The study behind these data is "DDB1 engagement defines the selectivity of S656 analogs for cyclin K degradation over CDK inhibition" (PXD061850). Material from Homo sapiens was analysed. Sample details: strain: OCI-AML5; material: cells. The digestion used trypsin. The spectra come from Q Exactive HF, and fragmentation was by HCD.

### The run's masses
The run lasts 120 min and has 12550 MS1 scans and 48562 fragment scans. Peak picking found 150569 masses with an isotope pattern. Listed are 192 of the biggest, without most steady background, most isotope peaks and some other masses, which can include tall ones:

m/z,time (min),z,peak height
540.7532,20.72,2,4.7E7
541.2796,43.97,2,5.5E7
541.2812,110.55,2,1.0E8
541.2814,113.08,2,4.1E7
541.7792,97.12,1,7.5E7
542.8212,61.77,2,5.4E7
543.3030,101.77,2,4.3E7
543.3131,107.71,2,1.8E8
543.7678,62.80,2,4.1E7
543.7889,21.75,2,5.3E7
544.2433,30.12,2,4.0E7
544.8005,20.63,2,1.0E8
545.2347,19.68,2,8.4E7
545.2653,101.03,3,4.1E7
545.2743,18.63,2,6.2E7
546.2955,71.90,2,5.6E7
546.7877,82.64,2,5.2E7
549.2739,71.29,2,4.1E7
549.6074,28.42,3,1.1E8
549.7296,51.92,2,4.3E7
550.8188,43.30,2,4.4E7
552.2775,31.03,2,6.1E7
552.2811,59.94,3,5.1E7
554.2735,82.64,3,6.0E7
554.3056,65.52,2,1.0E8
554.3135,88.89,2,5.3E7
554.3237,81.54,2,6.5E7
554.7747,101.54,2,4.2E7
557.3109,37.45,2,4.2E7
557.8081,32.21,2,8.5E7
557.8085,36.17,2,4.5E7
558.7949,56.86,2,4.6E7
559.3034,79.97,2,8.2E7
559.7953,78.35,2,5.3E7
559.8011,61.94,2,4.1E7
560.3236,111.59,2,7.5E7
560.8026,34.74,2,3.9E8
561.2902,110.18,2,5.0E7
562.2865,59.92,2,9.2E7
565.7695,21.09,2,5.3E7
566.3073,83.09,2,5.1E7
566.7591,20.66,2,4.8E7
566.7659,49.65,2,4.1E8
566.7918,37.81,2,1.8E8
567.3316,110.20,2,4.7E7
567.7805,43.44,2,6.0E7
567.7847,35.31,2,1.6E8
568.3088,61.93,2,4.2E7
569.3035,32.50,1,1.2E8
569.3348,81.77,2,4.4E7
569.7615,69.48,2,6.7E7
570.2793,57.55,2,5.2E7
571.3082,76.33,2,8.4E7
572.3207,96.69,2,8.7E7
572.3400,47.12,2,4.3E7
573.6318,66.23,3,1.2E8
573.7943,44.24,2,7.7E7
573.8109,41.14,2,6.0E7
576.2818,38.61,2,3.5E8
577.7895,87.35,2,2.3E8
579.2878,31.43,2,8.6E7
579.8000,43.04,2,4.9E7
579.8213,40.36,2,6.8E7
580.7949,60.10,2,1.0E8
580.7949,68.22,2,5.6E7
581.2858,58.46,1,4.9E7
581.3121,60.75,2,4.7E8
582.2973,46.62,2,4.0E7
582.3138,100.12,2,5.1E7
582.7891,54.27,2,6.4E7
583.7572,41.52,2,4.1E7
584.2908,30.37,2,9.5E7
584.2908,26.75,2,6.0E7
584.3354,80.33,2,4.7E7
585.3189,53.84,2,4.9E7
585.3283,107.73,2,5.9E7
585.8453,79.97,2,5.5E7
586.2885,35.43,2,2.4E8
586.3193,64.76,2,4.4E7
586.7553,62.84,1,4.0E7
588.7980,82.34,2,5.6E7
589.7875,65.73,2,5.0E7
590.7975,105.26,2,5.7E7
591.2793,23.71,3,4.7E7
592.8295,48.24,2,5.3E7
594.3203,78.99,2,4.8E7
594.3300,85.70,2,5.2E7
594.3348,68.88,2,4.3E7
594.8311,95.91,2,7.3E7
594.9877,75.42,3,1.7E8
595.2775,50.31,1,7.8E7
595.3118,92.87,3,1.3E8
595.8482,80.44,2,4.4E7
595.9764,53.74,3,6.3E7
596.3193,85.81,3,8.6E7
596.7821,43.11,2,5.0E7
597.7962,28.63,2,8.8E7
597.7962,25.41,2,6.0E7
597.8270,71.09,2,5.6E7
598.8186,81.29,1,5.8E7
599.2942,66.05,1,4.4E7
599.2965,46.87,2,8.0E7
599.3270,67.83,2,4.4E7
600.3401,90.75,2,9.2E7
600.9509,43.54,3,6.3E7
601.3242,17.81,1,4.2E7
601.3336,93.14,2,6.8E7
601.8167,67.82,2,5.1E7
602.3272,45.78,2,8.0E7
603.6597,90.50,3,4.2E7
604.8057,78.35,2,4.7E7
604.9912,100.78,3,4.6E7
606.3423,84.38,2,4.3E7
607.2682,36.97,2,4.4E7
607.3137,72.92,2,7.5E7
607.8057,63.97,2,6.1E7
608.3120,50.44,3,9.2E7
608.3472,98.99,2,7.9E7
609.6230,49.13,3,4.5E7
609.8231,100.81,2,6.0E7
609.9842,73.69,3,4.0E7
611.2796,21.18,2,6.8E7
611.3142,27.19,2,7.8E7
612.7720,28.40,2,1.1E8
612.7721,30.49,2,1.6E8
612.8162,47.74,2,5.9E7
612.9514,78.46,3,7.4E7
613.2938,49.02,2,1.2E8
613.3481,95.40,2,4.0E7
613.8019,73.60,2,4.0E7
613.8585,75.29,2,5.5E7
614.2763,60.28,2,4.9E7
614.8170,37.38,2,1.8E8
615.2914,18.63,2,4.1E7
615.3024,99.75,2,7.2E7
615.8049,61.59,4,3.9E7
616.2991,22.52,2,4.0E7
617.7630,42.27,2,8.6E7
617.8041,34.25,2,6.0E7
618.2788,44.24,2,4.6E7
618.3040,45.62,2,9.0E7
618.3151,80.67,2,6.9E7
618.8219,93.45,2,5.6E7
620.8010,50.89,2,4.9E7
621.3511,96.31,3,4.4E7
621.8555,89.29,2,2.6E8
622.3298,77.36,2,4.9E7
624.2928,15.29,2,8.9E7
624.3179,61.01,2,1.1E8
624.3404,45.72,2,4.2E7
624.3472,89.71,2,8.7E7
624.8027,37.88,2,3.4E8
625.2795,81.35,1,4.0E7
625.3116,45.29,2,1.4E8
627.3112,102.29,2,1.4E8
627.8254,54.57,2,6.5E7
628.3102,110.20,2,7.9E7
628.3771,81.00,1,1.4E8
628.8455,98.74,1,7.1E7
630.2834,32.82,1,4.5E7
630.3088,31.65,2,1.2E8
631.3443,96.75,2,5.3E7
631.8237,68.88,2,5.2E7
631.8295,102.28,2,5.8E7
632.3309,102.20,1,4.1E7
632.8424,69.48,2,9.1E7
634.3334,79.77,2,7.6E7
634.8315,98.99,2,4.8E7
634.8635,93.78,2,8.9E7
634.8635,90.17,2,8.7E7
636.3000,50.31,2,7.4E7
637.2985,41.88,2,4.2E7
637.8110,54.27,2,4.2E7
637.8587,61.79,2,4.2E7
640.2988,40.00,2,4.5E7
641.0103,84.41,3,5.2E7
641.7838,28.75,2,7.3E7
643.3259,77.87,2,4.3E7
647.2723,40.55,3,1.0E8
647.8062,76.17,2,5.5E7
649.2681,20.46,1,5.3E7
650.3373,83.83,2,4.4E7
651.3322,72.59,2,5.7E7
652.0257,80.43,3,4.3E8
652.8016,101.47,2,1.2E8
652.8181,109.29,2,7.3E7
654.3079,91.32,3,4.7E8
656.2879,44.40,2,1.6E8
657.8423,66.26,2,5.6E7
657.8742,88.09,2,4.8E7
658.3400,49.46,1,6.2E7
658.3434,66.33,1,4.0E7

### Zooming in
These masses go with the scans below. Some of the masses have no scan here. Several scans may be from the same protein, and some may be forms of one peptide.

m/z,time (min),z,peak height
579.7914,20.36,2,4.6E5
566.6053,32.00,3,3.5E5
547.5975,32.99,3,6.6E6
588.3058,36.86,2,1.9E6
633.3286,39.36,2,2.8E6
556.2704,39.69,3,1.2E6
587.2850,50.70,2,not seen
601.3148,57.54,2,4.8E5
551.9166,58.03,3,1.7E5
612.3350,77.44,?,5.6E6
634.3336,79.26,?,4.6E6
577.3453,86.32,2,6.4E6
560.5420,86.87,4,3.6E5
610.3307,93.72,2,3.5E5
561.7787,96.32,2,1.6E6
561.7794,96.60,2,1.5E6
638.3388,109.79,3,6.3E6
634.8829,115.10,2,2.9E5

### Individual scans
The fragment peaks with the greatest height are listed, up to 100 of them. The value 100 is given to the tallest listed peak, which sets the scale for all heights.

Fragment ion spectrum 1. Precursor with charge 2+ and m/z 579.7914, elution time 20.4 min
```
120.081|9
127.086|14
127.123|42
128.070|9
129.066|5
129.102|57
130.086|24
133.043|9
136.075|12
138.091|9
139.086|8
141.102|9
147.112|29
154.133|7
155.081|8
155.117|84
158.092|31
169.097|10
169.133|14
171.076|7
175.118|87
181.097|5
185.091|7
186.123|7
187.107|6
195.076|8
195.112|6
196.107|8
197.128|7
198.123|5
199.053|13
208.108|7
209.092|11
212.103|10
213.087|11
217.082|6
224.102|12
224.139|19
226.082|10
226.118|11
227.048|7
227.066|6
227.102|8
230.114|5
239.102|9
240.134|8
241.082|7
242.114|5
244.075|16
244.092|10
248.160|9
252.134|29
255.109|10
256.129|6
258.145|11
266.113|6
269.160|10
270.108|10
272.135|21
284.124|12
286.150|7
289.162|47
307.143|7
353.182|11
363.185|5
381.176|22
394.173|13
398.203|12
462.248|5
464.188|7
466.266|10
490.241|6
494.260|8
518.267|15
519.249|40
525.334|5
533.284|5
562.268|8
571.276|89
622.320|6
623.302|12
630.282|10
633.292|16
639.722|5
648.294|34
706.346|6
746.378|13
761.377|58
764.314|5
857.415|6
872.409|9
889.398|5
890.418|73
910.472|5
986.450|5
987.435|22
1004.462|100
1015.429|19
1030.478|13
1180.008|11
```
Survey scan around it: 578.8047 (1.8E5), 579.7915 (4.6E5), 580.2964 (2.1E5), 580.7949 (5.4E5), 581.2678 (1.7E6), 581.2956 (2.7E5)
Assigned peaks: 175.12 -> y1 +R | 289.16 -> y2 +N | 519.25 -> y4 +TE | 648.29 -> y5 +E | 761.38 -> y6 +L | 890.42 -> y7 +E | 1004.46 -> y8 +N | 155.12 -> b1 +(+26.02)-K | 269.16 -> b2 +N | 398.20 -> b3 +E | 158.09 -> y1-NH3 | 272.14 -> y2-NH3 | 630.28 -> y5-H2O | 872.41 -> y7-H2O | 986.45 -> y8-H2O | 987.44 -> y8-NH3 | 252.13 -> b2-NH3 | 381.18 -> b3-NH3 | 494.26 -> b4-NH3 | 622.32 -> b5-H2O | 623.30 -> b5-NH3 | 127.12 -> a1 | 571.28 -> precursor-NH3^2+ | 226.08 -> NE-H2O internal | 244.09 -> NE internal
Best candidate: (+26.02)-KNELETENR
Estimated probability: 90%
Close rivals: none close

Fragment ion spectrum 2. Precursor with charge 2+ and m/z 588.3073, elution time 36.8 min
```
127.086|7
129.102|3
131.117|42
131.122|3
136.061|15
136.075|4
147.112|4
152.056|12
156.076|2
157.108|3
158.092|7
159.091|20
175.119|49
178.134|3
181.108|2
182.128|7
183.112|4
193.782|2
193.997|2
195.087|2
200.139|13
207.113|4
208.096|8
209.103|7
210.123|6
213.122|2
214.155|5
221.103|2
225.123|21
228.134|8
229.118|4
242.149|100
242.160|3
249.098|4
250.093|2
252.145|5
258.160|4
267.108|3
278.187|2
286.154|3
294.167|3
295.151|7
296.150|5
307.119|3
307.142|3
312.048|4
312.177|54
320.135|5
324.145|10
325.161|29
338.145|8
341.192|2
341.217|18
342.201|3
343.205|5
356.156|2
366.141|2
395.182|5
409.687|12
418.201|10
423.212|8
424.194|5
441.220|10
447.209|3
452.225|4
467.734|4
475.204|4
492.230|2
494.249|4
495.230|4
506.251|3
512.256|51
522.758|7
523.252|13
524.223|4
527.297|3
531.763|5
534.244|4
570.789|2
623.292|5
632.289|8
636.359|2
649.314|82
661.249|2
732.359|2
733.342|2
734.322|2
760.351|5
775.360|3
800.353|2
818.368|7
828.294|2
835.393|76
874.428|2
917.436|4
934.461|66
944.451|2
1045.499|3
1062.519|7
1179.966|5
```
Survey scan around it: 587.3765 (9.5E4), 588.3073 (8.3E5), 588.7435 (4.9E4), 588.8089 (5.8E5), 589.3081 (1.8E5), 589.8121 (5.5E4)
Assigned peaks: 175.12 -> y1 +R | 312.18 -> y2 +H | 441.22 -> y3 +E | 512.26 -> y4 +A | 649.31 -> y5 +H | 325.16 -> y5^2+ | 835.39 -> y6 +W | 418.20 -> y6^2+ | 934.46 -> y7 +V | 467.73 -> y7^2+ | 1062.52 -> y8 +Q | 531.76 -> y8^2+ | 242.15 -> b2 +IQ | 341.22 -> b3 +V | 527.30 -> b4 +W | 157.11 -> y1-H2O | 158.09 -> y1-NH3 | 294.17 -> y2-H2O | 295.15 -> y2-NH3 | 423.21 -> y3-H2O | 424.19 -> y3-NH3 | 494.25 -> y4-H2O | 495.23 -> y4-NH3 | 632.29 -> y5-NH3 | 818.37 -> y6-NH3 | 409.69 -> y6-NH3^2+ | 917.44 -> y7-NH3 | 1045.50 -> y8-NH3 | 522.76 -> y8-H2O^2+ | 523.25 -> y8-NH3^2+ | 225.12 -> b2-NH3 | 214.16 -> a2 | 181.11 -> HA-CO internal | 200.14 -> QV-CO internal | 209.10 -> HA internal | 228.13 -> QV internal | 249.10 -> EH-H2O internal | 258.16 -> VW-CO internal | 267.11 -> EH internal | 286.15 -> VW internal | 296.15 -> WH-CO internal | 320.14 -> HAE-H2O internal | 324.15 -> WH internal | 338.15 -> HAE internal | 395.18 -> WHA internal | 475.20 -> HAEH internal | 524.22 -> WHAE internal | 159.09 -> W immonium
Best candidate: IQVWHAEHR
Estimated probability: 99%
Close rivals: none close

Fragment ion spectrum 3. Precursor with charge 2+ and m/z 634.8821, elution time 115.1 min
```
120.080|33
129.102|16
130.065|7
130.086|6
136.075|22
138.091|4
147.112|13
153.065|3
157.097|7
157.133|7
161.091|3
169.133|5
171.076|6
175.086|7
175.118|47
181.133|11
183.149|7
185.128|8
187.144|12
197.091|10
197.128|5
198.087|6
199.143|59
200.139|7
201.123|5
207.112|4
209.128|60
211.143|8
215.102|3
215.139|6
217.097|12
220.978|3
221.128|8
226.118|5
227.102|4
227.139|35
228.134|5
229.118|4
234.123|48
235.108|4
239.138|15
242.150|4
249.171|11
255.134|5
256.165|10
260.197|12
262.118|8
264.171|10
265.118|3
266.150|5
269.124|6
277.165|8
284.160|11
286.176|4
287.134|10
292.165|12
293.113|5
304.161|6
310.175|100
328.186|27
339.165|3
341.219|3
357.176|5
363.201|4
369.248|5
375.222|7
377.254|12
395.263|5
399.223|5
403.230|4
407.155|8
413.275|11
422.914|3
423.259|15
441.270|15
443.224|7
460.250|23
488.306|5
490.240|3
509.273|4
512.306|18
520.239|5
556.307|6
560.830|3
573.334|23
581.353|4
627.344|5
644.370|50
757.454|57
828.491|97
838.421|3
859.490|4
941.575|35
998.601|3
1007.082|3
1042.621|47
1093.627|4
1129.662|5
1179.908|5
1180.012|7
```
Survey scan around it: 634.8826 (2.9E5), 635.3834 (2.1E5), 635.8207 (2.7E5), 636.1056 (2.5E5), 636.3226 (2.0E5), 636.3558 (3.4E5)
Assigned peaks: 175.12 -> y1 +R | 304.16 -> y2 +E | 403.23 -> y3 +V | 460.25 -> y4 +G | 573.33 -> y5 +L | 644.37 -> y6 +A | 757.45 -> y7 +L | 828.49 -> y8 +A | 941.58 -> y9 +I | 1042.62 -> y10 +T | 1129.66 -> y11 +S | 227.14 -> b2 +(+26.02)-LS | 328.19 -> b3 +T | 441.27 -> b4 +I | 512.31 -> b5 +A | 287.13 -> y2-NH3 | 443.22 -> y4-NH3 | 556.31 -> y5-NH3 | 627.34 -> y6-NH3 | 209.13 -> b2-H2O | 310.18 -> b3-H2O | 423.26 -> b4-H2O | 199.14 -> a2 | 413.28 -> a4 | 129.10 -> GV-CO internal | 157.10 -> GV internal | 157.13 -> IA-CO internal | 185.13 -> IA internal | 187.14 -> TI-CO internal | 197.13 -> TI-H2O internal | 201.12 -> VE-CO internal | 215.14 -> TI internal | 229.12 -> VE internal | 242.15 -> ALG internal | 256.17 -> ALA internal | 286.18 -> TIA internal | 341.22 -> ALGV internal | 369.25 -> IALA internal | 399.22 -> LGVE internal
Best candidate: (+26.02)-LSTIALALGVER
Estimated probability: 90%
Close rivals: none close

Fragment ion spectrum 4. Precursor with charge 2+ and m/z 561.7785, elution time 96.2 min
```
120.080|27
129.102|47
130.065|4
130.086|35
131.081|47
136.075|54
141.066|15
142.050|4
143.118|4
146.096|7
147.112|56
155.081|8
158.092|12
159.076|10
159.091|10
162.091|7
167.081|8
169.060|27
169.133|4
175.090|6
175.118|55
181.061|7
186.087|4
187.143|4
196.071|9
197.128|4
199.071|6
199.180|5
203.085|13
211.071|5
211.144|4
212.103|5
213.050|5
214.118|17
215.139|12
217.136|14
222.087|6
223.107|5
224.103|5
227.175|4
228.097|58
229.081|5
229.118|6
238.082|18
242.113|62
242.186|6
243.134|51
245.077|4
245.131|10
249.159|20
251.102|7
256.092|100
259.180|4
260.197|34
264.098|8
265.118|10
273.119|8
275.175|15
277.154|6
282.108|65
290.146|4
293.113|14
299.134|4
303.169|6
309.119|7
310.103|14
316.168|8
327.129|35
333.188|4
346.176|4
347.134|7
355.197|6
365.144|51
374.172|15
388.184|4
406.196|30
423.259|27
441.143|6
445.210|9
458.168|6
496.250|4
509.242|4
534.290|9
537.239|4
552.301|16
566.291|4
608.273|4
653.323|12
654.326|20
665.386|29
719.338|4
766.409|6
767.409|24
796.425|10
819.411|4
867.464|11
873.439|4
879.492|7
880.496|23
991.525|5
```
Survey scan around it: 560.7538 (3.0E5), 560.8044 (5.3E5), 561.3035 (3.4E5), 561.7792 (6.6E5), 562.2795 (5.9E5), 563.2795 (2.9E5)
Assigned peaks: 147.11 -> y1 +K | 260.20 -> y2 +L | 423.26 -> y3 +Y | 552.30 -> y4 +E | 665.39 -> y5 +L | 796.43 -> y6 +M | 867.46 -> y7 +A | 142.05 -> b1 +(+26.02)-D | 256.09 -> b2 +N | 327.13 -> b3 +A | 458.17 -> b4 +M | 129.10 -> y1-H2O | 130.09 -> y1-NH3 | 242.19 -> y2-H2O | 534.29 -> y4-H2O | 238.08 -> b2-H2O | 309.12 -> b3-H2O | 310.10 -> b3-NH3 | 441.14 -> b4-NH3 | 228.10 -> a2 | 299.13 -> a3 | 316.17 -> AML internal | 374.17 -> MLE internal | 388.18 -> LEY-H2O internal | 406.20 -> LEY internal | 445.21 -> AMLE internal | 537.24 -> MLEY internal | 136.08 -> Y immonium
Best candidate: (+26.02)-DNAMLEYLK
Estimated probability: 70%
Close rivals: none close

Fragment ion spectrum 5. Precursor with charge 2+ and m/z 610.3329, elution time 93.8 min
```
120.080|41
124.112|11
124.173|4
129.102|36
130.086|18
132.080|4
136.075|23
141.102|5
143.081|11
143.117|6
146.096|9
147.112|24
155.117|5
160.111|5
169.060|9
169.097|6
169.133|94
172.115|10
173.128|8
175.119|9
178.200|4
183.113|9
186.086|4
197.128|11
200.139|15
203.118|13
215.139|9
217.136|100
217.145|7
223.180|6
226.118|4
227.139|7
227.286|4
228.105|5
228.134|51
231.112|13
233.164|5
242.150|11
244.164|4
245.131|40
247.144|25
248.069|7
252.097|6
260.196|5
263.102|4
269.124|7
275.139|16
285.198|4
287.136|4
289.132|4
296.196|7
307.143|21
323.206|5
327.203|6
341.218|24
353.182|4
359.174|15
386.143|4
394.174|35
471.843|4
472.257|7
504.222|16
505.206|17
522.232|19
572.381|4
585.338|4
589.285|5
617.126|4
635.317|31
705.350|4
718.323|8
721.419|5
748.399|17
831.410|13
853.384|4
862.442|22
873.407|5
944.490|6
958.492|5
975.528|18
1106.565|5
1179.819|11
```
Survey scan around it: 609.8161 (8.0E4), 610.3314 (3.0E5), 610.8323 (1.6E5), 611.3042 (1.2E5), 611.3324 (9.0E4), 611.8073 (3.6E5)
Assigned peaks: 147.11 -> y1 +K | 307.14 -> y2 +C(+57.02) | 394.17 -> y3 +S | 522.23 -> y4 +Q | 635.32 -> y5 +L | 748.40 -> y6 +I | 862.44 -> y7 +N | 975.53 -> y8 +I | 1106.57 -> y9 +M | 245.13 -> b2 +IM | 472.26 -> b4 +IN | 585.34 -> b5 +I | 129.10 -> y1-H2O | 130.09 -> y1-NH3 | 289.13 -> y2-H2O | 504.22 -> y4-H2O | 505.21 -> y4-NH3 | 958.49 -> y8-NH3 | 217.14 -> a2 | 341.22 -> INI internal | 359.17 -> MIN internal
Best candidate: IMINILQSC(+57.02)K
Estimated probability: 99%
Close rivals: none close

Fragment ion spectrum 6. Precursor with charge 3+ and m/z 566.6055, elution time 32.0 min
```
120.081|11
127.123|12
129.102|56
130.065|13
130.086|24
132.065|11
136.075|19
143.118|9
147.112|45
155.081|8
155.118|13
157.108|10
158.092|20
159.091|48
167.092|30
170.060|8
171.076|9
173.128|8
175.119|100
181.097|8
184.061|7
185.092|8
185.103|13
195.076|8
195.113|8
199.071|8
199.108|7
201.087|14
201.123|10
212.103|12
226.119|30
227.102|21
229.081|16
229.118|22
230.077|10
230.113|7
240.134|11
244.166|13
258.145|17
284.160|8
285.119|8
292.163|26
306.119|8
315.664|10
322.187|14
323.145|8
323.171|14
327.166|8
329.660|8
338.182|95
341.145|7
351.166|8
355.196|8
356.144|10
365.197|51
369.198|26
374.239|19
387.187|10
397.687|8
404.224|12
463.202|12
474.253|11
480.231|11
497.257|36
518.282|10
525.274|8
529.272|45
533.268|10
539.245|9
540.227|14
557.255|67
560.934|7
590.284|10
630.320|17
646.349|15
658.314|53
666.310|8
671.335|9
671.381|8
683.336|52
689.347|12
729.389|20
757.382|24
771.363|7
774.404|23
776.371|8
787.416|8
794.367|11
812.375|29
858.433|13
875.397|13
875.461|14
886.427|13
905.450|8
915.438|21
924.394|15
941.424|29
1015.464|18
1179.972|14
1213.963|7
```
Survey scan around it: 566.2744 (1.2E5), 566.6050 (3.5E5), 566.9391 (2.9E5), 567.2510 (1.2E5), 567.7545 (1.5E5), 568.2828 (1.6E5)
Assigned peaks: 175.12 -> y1 +R | 369.20 -> y2 +H(+57.02) | 185.10 -> y2^2+ | 497.26 -> y3 +Q | 683.34 -> y4 +W | 812.38 -> y5 +E | 941.42 -> y6 +E | 529.27 -> b4 | 658.31 -> b5 +E | 329.66 -> b5^2+ | 757.38 -> b6 +V | 886.43 -> b7 +E | 1015.46 -> b8 +E | 157.11 -> y1-H2O | 158.09 -> y1-NH3 | 480.23 -> y3-NH3 | 666.31 -> y4-NH3 | 794.37 -> y5-H2O | 397.69 -> y5-H2O^2+ | 924.39 -> y6-NH3 | 630.32 -> a5 | 729.39 -> a6 | 858.43 -> a7 | 159.09 -> W immonium
Best candidate: RKEDEVEEWQH(+57.02)R
Estimated probability: 90%
Close rivals: none close

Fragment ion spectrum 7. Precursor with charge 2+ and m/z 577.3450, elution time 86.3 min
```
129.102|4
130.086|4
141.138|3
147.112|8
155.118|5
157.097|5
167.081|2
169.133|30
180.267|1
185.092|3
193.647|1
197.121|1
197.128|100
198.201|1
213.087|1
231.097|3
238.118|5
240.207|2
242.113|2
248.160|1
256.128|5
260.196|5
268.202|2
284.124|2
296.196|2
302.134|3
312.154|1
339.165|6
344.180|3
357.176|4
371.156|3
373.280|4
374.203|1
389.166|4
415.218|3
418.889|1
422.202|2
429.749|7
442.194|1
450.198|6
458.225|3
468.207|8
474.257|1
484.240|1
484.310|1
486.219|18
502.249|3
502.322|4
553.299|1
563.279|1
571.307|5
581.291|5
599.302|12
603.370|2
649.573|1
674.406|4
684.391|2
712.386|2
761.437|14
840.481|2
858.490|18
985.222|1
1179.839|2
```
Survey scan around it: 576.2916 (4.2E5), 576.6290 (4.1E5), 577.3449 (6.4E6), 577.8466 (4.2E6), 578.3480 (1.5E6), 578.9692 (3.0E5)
Assigned peaks: 147.11 -> y1 +K | 260.20 -> y2 +I | 373.28 -> y3 +I | 502.32 -> y4 +E | 603.37 -> y5 +T | 674.41 -> y6 +A | 761.44 -> y7 +S | 858.49 -> y8 +P | 429.75 -> y8^2+ | 197.13 -> b2 +(+26.02)-IG | 296.20 -> b3 +V | 129.10 -> y1-H2O | 130.09 -> y1-NH3 | 484.31 -> y4-H2O | 840.48 -> y8-H2O | 169.13 -> a2 | 268.20 -> a3 | 157.10 -> GV internal | 167.08 -> PS-H2O internal | 185.09 -> PS internal | 213.09 -> TE-H2O internal | 231.10 -> TE internal | 238.12 -> PSA-H2O internal | 256.13 -> PSA internal | 284.12 -> ATE-H2O internal | 302.13 -> ATE internal | 344.18 -> TEI internal | 357.18 -> PSAT internal | 389.17 -> SATE internal | 415.22 -> ATEI internal | 486.22 -> PSATE internal | 599.30 -> PSATEI internal
Best candidate: (+26.02)-IGVPSATEIIK
Estimated probability: 85%
Close rivals: none close

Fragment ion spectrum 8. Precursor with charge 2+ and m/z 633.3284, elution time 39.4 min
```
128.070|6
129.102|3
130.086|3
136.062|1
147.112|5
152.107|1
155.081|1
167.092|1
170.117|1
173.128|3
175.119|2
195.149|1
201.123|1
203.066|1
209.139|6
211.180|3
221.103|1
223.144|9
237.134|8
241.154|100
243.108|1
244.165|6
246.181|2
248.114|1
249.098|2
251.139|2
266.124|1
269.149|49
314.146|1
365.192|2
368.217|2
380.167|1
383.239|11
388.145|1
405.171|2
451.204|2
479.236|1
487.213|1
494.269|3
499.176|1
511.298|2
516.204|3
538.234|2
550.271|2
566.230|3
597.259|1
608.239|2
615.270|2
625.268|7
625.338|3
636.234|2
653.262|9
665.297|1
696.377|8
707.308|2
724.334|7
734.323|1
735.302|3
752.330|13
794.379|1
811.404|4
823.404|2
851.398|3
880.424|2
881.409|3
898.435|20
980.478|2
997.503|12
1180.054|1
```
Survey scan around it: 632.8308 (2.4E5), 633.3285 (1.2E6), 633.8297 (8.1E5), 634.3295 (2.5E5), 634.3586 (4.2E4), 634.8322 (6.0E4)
Assigned peaks: 147.11 -> y1 +K | 246.18 -> y2 +V | 383.24 -> y3 +H | 511.30 -> y4 +Q | 625.34 -> y5 +N | 696.38 -> y6 +A | 811.40 -> y7 +D | 898.44 -> y8 +S | 997.50 -> y9 +V | 269.15 -> b2 +(+26.02)-EL | 368.22 -> b3 +V | 129.10 -> y1-H2O | 130.09 -> y1-NH3 | 494.27 -> y4-NH3 | 794.38 -> y7-NH3 | 880.42 -> y8-H2O | 881.41 -> y8-NH3 | 980.48 -> y9-NH3 | 251.14 -> b2-H2O | 128.07 -> a1 | 241.15 -> a2 | 203.07 -> SD internal | 209.14 -> HV-CO internal | 237.13 -> HV internal | 243.11 -> NQ internal | 266.12 -> QH internal | 314.15 -> ANQ internal | 365.19 -> QHV internal | 380.17 -> NQH internal | 388.15 -> SDAN internal | 451.20 -> ANQH internal | 479.24 -> NQHV internal
Best candidate: (+26.02)-ELVSDANQHVK
Estimated probability: 85%
Close rivals: none close

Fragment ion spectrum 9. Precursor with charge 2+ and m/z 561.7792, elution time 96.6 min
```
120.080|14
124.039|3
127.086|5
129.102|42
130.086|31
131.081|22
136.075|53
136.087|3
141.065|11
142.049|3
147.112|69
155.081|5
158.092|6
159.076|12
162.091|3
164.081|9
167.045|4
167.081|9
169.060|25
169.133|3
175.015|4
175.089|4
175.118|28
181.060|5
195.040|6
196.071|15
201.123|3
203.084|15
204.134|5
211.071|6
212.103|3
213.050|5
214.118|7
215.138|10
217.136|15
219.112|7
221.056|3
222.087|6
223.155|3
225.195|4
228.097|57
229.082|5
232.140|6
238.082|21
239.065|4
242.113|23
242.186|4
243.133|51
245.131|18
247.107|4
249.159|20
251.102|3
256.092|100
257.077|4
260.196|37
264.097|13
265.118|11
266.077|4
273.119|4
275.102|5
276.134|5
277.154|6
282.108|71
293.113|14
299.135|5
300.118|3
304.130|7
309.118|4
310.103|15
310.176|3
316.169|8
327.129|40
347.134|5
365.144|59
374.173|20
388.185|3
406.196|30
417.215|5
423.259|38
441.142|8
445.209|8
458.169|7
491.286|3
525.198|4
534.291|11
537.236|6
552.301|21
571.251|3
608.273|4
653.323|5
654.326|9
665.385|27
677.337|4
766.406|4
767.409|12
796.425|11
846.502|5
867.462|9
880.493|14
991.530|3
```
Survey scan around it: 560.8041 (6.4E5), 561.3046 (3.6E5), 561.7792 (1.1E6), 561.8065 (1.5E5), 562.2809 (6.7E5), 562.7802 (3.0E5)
Assigned peaks: 147.11 -> y1 +K | 260.20 -> y2 +L | 423.26 -> y3 +Y | 552.30 -> y4 +E | 665.39 -> y5 +L | 796.43 -> y6 +M | 867.46 -> y7 +A | 142.05 -> b1 +(+26.02)-D | 256.09 -> b2 +N | 327.13 -> b3 +A | 458.17 -> b4 +M | 571.25 -> b5 +L | 129.10 -> y1-H2O | 130.09 -> y1-NH3 | 242.19 -> y2-H2O | 534.29 -> y4-H2O | 238.08 -> b2-H2O | 239.07 -> b2-NH3 | 309.12 -> b3-H2O | 310.10 -> b3-NH3 | 441.14 -> b4-NH3 | 228.10 -> a2 | 299.14 -> a3 | 175.09 -> AM-CO internal | 203.08 -> AM internal | 215.14 -> LE-CO internal | 217.14 -> ML-CO internal | 243.13 -> LE internal | 245.13 -> ML internal | 249.16 -> YL-CO internal | 265.12 -> EY-CO internal | 275.10 -> EY-H2O internal | 277.15 -> YL internal | 293.11 -> EY internal | 316.17 -> AML internal | 374.17 -> MLE internal | 388.19 -> LEY-H2O internal | 406.20 -> LEY internal | 445.21 -> AMLE internal | 537.24 -> MLEY internal | 136.08 -> Y immonium
Best candidate: (+26.02)-DNAMLEYLK
Estimated probability: 70%
Close rivals: none close

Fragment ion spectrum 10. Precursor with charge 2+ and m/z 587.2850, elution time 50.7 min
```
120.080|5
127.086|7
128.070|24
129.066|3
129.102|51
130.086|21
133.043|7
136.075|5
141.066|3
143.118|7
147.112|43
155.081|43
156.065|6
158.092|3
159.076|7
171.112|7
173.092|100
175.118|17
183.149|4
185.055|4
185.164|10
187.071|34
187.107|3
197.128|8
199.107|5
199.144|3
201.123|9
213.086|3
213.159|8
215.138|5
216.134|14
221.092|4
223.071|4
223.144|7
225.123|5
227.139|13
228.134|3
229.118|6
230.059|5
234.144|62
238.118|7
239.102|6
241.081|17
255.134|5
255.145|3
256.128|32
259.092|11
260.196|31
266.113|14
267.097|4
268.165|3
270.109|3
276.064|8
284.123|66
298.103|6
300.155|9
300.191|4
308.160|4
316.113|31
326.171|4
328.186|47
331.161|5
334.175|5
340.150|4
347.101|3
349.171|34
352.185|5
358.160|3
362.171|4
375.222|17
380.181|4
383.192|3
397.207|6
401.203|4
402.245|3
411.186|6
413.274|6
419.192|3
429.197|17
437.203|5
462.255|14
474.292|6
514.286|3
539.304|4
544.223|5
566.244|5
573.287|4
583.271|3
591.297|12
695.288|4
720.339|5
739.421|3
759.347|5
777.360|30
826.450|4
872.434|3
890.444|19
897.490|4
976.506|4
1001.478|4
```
Assigned peaks: 147.11 -> y1 +K | 234.14 -> y2 +S | 349.17 -> y3 +D | 462.26 -> y4 +I | 591.30 -> y5 +E | 720.34 -> y6 +E | 777.36 -> y7 +G | 890.44 -> y8 +L | 156.07 -> b1 +(+26.02)-E | 284.12 -> b2 +Q | 397.21 -> b3 +L | 583.27 -> b5 +GE | 129.10 -> y1-H2O | 130.09 -> y1-NH3 | 216.13 -> y2-H2O | 331.16 -> y3-H2O | 573.29 -> y5-H2O | 759.35 -> y7-H2O | 872.43 -> y8-H2O | 1001.48 -> y9-NH3 | 266.11 -> b2-H2O | 267.10 -> b2-NH3 | 380.18 -> b3-NH3 | 437.20 -> b4-NH3 | 566.24 -> b5-NH3 | 695.29 -> b6-NH3 | 128.07 -> a1 | 256.13 -> a2 | 298.10 -> GEE-H2O internal | 300.16 -> LGE internal | 316.11 -> GEE internal | 340.15 -> EID-H2O internal | 358.16 -> EID internal | 429.20 -> LGEE internal
Best candidate: (+26.02)-EQLGEEIDSK
Estimated probability: 90%
Close rivals: none close

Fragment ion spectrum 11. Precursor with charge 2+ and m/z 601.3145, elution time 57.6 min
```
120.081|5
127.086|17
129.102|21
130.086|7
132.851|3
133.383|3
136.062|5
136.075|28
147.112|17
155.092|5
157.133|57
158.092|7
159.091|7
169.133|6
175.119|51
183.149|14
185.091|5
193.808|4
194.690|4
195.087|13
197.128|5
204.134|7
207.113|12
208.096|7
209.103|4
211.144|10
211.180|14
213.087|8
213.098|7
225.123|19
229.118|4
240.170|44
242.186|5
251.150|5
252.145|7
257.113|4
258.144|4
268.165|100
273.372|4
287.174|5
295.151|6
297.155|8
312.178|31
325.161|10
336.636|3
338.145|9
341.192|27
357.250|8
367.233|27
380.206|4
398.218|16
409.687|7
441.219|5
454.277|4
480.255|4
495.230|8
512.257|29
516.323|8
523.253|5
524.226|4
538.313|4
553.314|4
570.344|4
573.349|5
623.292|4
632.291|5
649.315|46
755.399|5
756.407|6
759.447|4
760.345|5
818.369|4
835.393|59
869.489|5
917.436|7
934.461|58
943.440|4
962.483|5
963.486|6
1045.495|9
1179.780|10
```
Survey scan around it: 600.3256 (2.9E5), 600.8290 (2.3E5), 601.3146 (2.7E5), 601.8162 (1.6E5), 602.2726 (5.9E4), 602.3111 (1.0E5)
Compared with scan 2, this peptide measures about 26.01 Da heavier. The peaks in common include that scan's y1, y2, y3, y4, y5, y5^2+, y6 and y7. Shifted by that mass: scan 2's b2 to 268.17, b3 to 367.23, b4 to 553.31.
Assigned peaks: 175.12 -> y1 +R | 312.18 -> y2 +H | 441.22 -> y3 +E | 512.26 -> y4 +A | 649.32 -> y5 +H | 325.16 -> y5^2+ | 835.39 -> y6 +W | 934.46 -> y7 +V | 268.17 -> b2 +(+26.02)-IQ | 367.23 -> b3 +V | 553.31 -> b4 +W | 158.09 -> y1-NH3 | 295.15 -> y2-NH3 | 495.23 -> y4-NH3 | 632.29 -> y5-NH3 | 818.37 -> y6-NH3 | 409.69 -> y6-NH3^2+ | 917.44 -> y7-NH3 | 1045.50 -> y8-NH3 | 523.25 -> y8-NH3^2+ | 240.17 -> a2 | 209.10 -> HA internal | 338.15 -> HAE internal | 524.23 -> WHAE internal | 159.09 -> W immonium
Best candidate: (+26.02)-IQVWHAEHR
Estimated probability: 90%
Close rivals: none close

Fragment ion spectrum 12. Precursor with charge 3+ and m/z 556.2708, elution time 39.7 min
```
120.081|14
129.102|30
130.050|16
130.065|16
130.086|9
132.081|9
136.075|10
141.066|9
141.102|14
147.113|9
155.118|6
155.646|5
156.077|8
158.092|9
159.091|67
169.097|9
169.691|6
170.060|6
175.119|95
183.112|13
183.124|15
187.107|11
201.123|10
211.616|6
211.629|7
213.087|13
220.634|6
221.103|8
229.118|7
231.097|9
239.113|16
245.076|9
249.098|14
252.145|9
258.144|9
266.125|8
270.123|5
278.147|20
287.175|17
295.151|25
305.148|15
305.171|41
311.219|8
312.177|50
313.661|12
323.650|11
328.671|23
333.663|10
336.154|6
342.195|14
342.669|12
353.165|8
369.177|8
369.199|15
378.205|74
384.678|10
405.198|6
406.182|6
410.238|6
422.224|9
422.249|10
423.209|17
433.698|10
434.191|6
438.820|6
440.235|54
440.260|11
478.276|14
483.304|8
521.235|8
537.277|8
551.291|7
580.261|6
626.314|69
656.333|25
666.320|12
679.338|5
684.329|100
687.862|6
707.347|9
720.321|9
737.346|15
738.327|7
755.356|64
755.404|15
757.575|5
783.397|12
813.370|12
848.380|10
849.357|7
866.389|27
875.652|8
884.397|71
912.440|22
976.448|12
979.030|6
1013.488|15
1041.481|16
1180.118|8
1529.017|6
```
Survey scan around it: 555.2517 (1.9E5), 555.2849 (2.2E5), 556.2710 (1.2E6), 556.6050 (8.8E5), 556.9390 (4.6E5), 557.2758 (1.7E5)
Assigned peaks: 175.12 -> y1 +R | 312.18 -> y2 +H | 440.24 -> y3 +Q | 626.31 -> y4 +W | 313.66 -> y4^2+ | 755.36 -> y5 +E | 884.40 -> y6 +E | 183.12 -> b1 +(+26.02)-R | 311.22 -> b2 +K | 440.26 -> b3 +E | 220.63 -> b3^2+ | 278.15 -> b4^2+ +D | 684.33 -> b5 +E | 342.67 -> b5^2+ | 783.40 -> b6 +V | 912.44 -> b7 +E | 1041.48 -> b8 +E | 158.09 -> y1-NH3 | 295.15 -> y2-NH3 | 422.22 -> y3-H2O | 423.21 -> y3-NH3 | 305.15 -> y4-NH3^2+ | 737.35 -> y5-H2O | 738.33 -> y5-NH3 | 369.18 -> y5-H2O^2+ | 866.39 -> y6-H2O | 433.70 -> y6-H2O^2+ | 434.19 -> y6-NH3^2+ | 422.25 -> b3-H2O | 211.63 -> b3-H2O^2+ | 537.28 -> b4-H2O | 666.32 -> b5-H2O | 333.66 -> b5-H2O^2+ | 656.33 -> a5 | 755.40 -> a6 | 1013.49 -> a8 | 201.12 -> EV-CO internal | 229.12 -> EV internal | 245.08 -> ED internal | 258.14 -> KE internal | 266.13 -> QH internal | 159.09 -> W immonium
Best candidate: (+26.02)-RKEDEVEEWQHR
Estimated probability: 90%
Close rivals: none close

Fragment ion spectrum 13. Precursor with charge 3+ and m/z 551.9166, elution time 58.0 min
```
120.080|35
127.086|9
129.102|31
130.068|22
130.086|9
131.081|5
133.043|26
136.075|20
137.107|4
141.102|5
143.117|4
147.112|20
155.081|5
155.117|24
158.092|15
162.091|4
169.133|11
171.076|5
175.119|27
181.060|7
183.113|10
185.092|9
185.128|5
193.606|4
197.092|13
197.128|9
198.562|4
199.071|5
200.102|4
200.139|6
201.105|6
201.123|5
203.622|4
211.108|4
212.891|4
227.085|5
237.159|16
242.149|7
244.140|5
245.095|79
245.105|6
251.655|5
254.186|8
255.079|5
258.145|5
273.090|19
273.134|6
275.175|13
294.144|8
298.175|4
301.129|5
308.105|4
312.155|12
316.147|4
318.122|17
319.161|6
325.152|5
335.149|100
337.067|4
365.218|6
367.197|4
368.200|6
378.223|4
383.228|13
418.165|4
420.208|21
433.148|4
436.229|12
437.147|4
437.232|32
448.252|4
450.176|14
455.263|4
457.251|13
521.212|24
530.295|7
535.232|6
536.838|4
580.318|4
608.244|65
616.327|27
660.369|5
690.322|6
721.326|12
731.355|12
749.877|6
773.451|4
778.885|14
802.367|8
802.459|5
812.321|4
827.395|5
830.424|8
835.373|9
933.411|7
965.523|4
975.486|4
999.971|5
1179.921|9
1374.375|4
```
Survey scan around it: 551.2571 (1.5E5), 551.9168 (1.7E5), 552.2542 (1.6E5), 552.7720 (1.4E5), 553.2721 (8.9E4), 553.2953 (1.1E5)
Assigned peaks: 175.12 -> y1 +R | 335.15 -> y2 +C(+57.02) | 450.18 -> y3 +D | 521.21 -> y4 +A | 608.24 -> y5 +S | 721.33 -> y6 +L | 835.37 -> y7 +N | 254.19 -> b2 +(+26.02)-VK | 383.23 -> b3 +E | 530.30 -> b4 +F | 690.32 -> b5 +C(+57.02) | 933.41 -> b7 +EN | 158.09 -> y1-NH3 | 318.12 -> y2-NH3 | 433.15 -> y3-NH3 | 237.16 -> b2-NH3 | 365.22 -> b3-H2O | 183.11 -> b3-H2O^2+ | 437.15 -> EFC(+57.02) internal | 120.08 -> F immonium | 133.04 -> C(cam) immonium
Best candidate: (+26.02)-VKEFC(+57.02)ENLSADC(+57.02)R
Estimated probability: 85%
Close rivals: none close

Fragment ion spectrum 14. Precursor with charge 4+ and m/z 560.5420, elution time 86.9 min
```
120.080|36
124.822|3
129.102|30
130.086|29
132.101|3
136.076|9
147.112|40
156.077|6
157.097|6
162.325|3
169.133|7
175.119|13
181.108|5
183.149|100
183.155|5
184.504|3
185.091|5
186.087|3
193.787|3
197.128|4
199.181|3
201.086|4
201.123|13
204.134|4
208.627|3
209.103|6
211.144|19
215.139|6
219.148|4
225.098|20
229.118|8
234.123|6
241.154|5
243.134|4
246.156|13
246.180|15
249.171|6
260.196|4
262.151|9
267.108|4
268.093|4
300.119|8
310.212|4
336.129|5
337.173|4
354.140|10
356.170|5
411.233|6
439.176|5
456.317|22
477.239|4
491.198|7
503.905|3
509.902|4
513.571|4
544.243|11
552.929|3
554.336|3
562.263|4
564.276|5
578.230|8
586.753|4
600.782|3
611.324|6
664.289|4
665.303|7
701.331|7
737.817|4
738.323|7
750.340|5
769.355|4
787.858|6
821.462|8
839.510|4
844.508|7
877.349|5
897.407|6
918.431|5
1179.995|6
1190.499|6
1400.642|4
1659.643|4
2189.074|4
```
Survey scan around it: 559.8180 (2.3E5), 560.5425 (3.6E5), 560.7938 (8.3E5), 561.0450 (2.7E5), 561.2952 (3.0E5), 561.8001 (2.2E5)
Assigned peaks: 147.11 -> y1 +K | 246.18 -> y2 +V | 456.32 -> y4 +PL | 839.51 -> y7 +HFV | 211.14 -> b2 +(+26.02)-AI | 564.28 -> b5 +SHE | 701.33 -> b6 +H | 544.24 -> b10^2+ | 600.78 -> b11^2+ +L | 665.30 -> b12^2+ +E | 1400.64 -> b13 +A | 769.36 -> b14^2+ +H | 562.26 -> b15^3+ +F | 129.10 -> y1-H2O | 130.09 -> y1-NH3 | 183.15 -> a2 | 157.10 -> SP-CO internal | 169.13 -> VP-CO internal | 181.11 -> AH-CO internal | 185.09 -> SP internal | 197.13 -> VP internal | 201.09 -> EA internal | 201.12 -> IS internal | 209.10 -> AH internal | 215.14 -> LE-CO internal | 225.10 -> SH internal | 229.12 -> DL internal | 243.13 -> LE internal | 267.11 -> HE internal | 300.12 -> PSD internal | 310.21 -> VPL internal | 336.13 -> SHE-H2O internal | 354.14 -> SHE internal | 356.17 -> AHF internal | 491.20 -> SHEH internal | 120.08 -> F immonium
Best candidate: (+26.02)-AISHEHSPSDLEAHFVPLVK
Estimated probability: 80%
Close rivals: none close

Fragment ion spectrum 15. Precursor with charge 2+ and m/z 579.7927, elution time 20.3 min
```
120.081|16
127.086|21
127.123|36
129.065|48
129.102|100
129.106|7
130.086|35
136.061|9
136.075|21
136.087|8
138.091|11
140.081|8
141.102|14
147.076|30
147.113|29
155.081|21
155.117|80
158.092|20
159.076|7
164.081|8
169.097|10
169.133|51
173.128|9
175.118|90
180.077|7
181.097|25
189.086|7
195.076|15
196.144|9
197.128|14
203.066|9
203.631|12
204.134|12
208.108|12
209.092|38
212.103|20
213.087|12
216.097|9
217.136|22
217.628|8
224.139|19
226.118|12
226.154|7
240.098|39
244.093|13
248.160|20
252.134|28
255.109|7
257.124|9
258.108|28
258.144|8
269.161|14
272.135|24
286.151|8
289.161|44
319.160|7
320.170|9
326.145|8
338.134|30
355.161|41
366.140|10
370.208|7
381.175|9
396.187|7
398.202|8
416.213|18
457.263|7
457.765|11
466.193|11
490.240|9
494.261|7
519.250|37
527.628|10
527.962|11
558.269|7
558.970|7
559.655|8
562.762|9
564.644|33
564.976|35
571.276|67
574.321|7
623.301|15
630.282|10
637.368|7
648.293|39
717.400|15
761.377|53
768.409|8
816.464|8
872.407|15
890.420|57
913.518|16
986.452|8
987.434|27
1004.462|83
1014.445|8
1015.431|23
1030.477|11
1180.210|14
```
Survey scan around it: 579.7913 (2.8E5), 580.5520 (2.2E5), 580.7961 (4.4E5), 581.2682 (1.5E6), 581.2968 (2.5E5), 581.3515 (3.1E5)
The same precursor as scan 1 and at about the same time. The peaks in common include scan 1's b3, y1, y2, y4, y5, y6, y7 and y8.
Assigned peaks: 175.12 -> y1 +R | 289.16 -> y2 +N | 519.25 -> y4 +TE | 648.29 -> y5 +E | 761.38 -> y6 +L | 890.42 -> y7 +E | 1004.46 -> y8 +N | 155.12 -> b1 +(+26.02)-K | 269.16 -> b2 +N | 398.20 -> b3 +E | 158.09 -> y1-NH3 | 272.14 -> y2-NH3 | 630.28 -> y5-H2O | 872.41 -> y7-H2O | 986.45 -> y8-H2O | 987.43 -> y8-NH3 | 252.13 -> b2-NH3 | 381.18 -> b3-NH3 | 494.26 -> b4-NH3 | 623.30 -> b5-NH3 | 127.12 -> a1 | 370.21 -> a3 | 571.28 -> precursor-NH3^2+
Best candidate: (+26.02)-KNELETENR
Estimated probability: 90%
Close rivals: none close

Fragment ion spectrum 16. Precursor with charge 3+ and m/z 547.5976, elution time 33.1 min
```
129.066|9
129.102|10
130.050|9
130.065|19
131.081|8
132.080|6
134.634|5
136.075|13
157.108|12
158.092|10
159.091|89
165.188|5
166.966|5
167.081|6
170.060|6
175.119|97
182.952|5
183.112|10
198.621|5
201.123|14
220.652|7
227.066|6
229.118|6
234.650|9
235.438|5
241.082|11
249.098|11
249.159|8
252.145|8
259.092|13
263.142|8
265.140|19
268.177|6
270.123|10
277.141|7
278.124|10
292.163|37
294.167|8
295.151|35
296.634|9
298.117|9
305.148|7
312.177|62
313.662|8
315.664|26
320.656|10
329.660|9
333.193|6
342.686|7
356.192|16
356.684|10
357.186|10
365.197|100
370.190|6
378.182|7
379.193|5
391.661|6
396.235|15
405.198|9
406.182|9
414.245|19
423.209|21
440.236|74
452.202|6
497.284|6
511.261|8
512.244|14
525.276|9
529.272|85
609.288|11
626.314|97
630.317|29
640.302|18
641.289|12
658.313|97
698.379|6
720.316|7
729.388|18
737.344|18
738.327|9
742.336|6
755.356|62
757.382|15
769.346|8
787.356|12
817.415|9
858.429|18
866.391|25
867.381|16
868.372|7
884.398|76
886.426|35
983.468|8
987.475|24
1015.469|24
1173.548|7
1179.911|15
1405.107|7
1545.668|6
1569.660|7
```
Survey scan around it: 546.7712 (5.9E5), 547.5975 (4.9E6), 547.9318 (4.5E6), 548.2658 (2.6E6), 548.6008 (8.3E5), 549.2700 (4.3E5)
Compared with scan 6, the neutral mass is about 57.02 Da lighter. The peaks in common include that scan's b4, b5, b5^2+, b6, b7, b8 and y1. Moved by the same mass: that scan's y2 to 312.18, y3 to 440.24, y4 to 626.31, y5 to 755.36, y6 to 884.40.
Assigned peaks: 175.12 -> y1 +R | 312.18 -> y2 +H | 440.24 -> y3 +Q | 626.31 -> y4 +W | 313.66 -> y4^2+ | 755.36 -> y5 +E | 378.18 -> y5^2+ | 884.40 -> y6 +E | 983.47 -> y7 +V | 414.25 -> b3 +RKE | 529.27 -> b4 +D | 265.14 -> b4^2+ | 658.31 -> b5 +E | 329.66 -> b5^2+ | 757.38 -> b6 +V | 379.19 -> b6^2+ | 886.43 -> b7 +E | 1015.47 -> b8 +E | 157.11 -> y1-H2O | 158.09 -> y1-NH3 | 294.17 -> y2-H2O | 295.15 -> y2-NH3 | 423.21 -> y3-NH3 | 609.29 -> y4-NH3 | 305.15 -> y4-NH3^2+ | 737.34 -> y5-H2O | 738.33 -> y5-NH3 | 866.39 -> y6-H2O | 268.18 -> b2-NH3 | 396.24 -> b3-H2O | 198.62 -> b3-H2O^2+ | 511.26 -> b4-H2O | 512.24 -> b4-NH3 | 640.30 -> b5-H2O | 641.29 -> b5-NH3 | 320.66 -> b5-H2O^2+ | 370.19 -> b6-H2O^2+ | 630.32 -> a5 | 729.39 -> a6 | 858.43 -> a7 | 987.48 -> a8 | 201.12 -> EV-CO internal | 229.12 -> EV internal | 241.08 -> EE-H2O internal | 259.09 -> EE internal | 452.20 -> WQH internal | 159.09 -> W immonium
Best candidate: RKEDEVEEWQHR
Estimated probability: 99%
Close rivals: none close

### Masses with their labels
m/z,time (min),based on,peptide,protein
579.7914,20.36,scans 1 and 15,(+26.02)-KNELETENR,HOOK3
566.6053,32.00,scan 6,RKEDEVEEWQH(+57.02)R,EZR
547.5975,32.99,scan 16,RKEDEVEEWQHR,EZR
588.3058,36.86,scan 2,IQVWHAEHR,EZR
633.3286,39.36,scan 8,(+26.02)-ELVSDANQHVK,PPP2R1A
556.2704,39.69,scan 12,(+26.02)-RKEDEVEEWQHR,EZR
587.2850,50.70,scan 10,(+26.02)-EQLGEEIDSK,DDX21
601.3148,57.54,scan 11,(+26.02)-IQVWHAEHR,EZR
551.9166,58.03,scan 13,(+26.02)-VKEFC(+57.02)ENLSADC(+57.02)R,PPP2R1A
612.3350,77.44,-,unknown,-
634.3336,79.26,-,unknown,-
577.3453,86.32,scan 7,(+26.02)-IGVPSATEIIK,DDX21
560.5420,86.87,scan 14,(+26.02)-AISHEHSPSDLEAHFVPLVK (uncertain),"PPP2R1A, if the peptide is right"
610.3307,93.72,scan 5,IMINILQSC(+57.02)K,FASTKD2
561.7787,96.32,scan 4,(+26.02)-DNAMLEYLK (uncertain),"EZR, if the peptide is right"
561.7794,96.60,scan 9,(+26.02)-DNAMLEYLK (uncertain),"EZR, if the peptide is right"
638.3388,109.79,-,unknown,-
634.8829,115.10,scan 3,(+26.02)-LSTIALALGVER,PPP2R1A (or a close relative)

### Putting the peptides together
- Scans 2, 6, 11, 12 and 16: 2 peptides of Ezrin (EZR, P15311). These scans cover residues 172-180 and 437-448 of its 586 residues. Scans 4 and 9 may belong here too.
- Scans 3, 8 and 13: 3 peptides of Serine/threonine-protein phosphatase 2A 65 kDa regulatory subunit A alpha isoform (PPP2R1A, P30153). These scans cover residues 35-46, 306-318 and 332-342 of its 589 residues. 1 of the peptides could also come from a close relative. Scan 14 may belong here too.
- Scans 7 and 10: 2 peptides of Nucleolar RNA helicase 2 (DDX21, Q9NR30). These scans cover residues 563-573 and 659-668 of its 783 residues.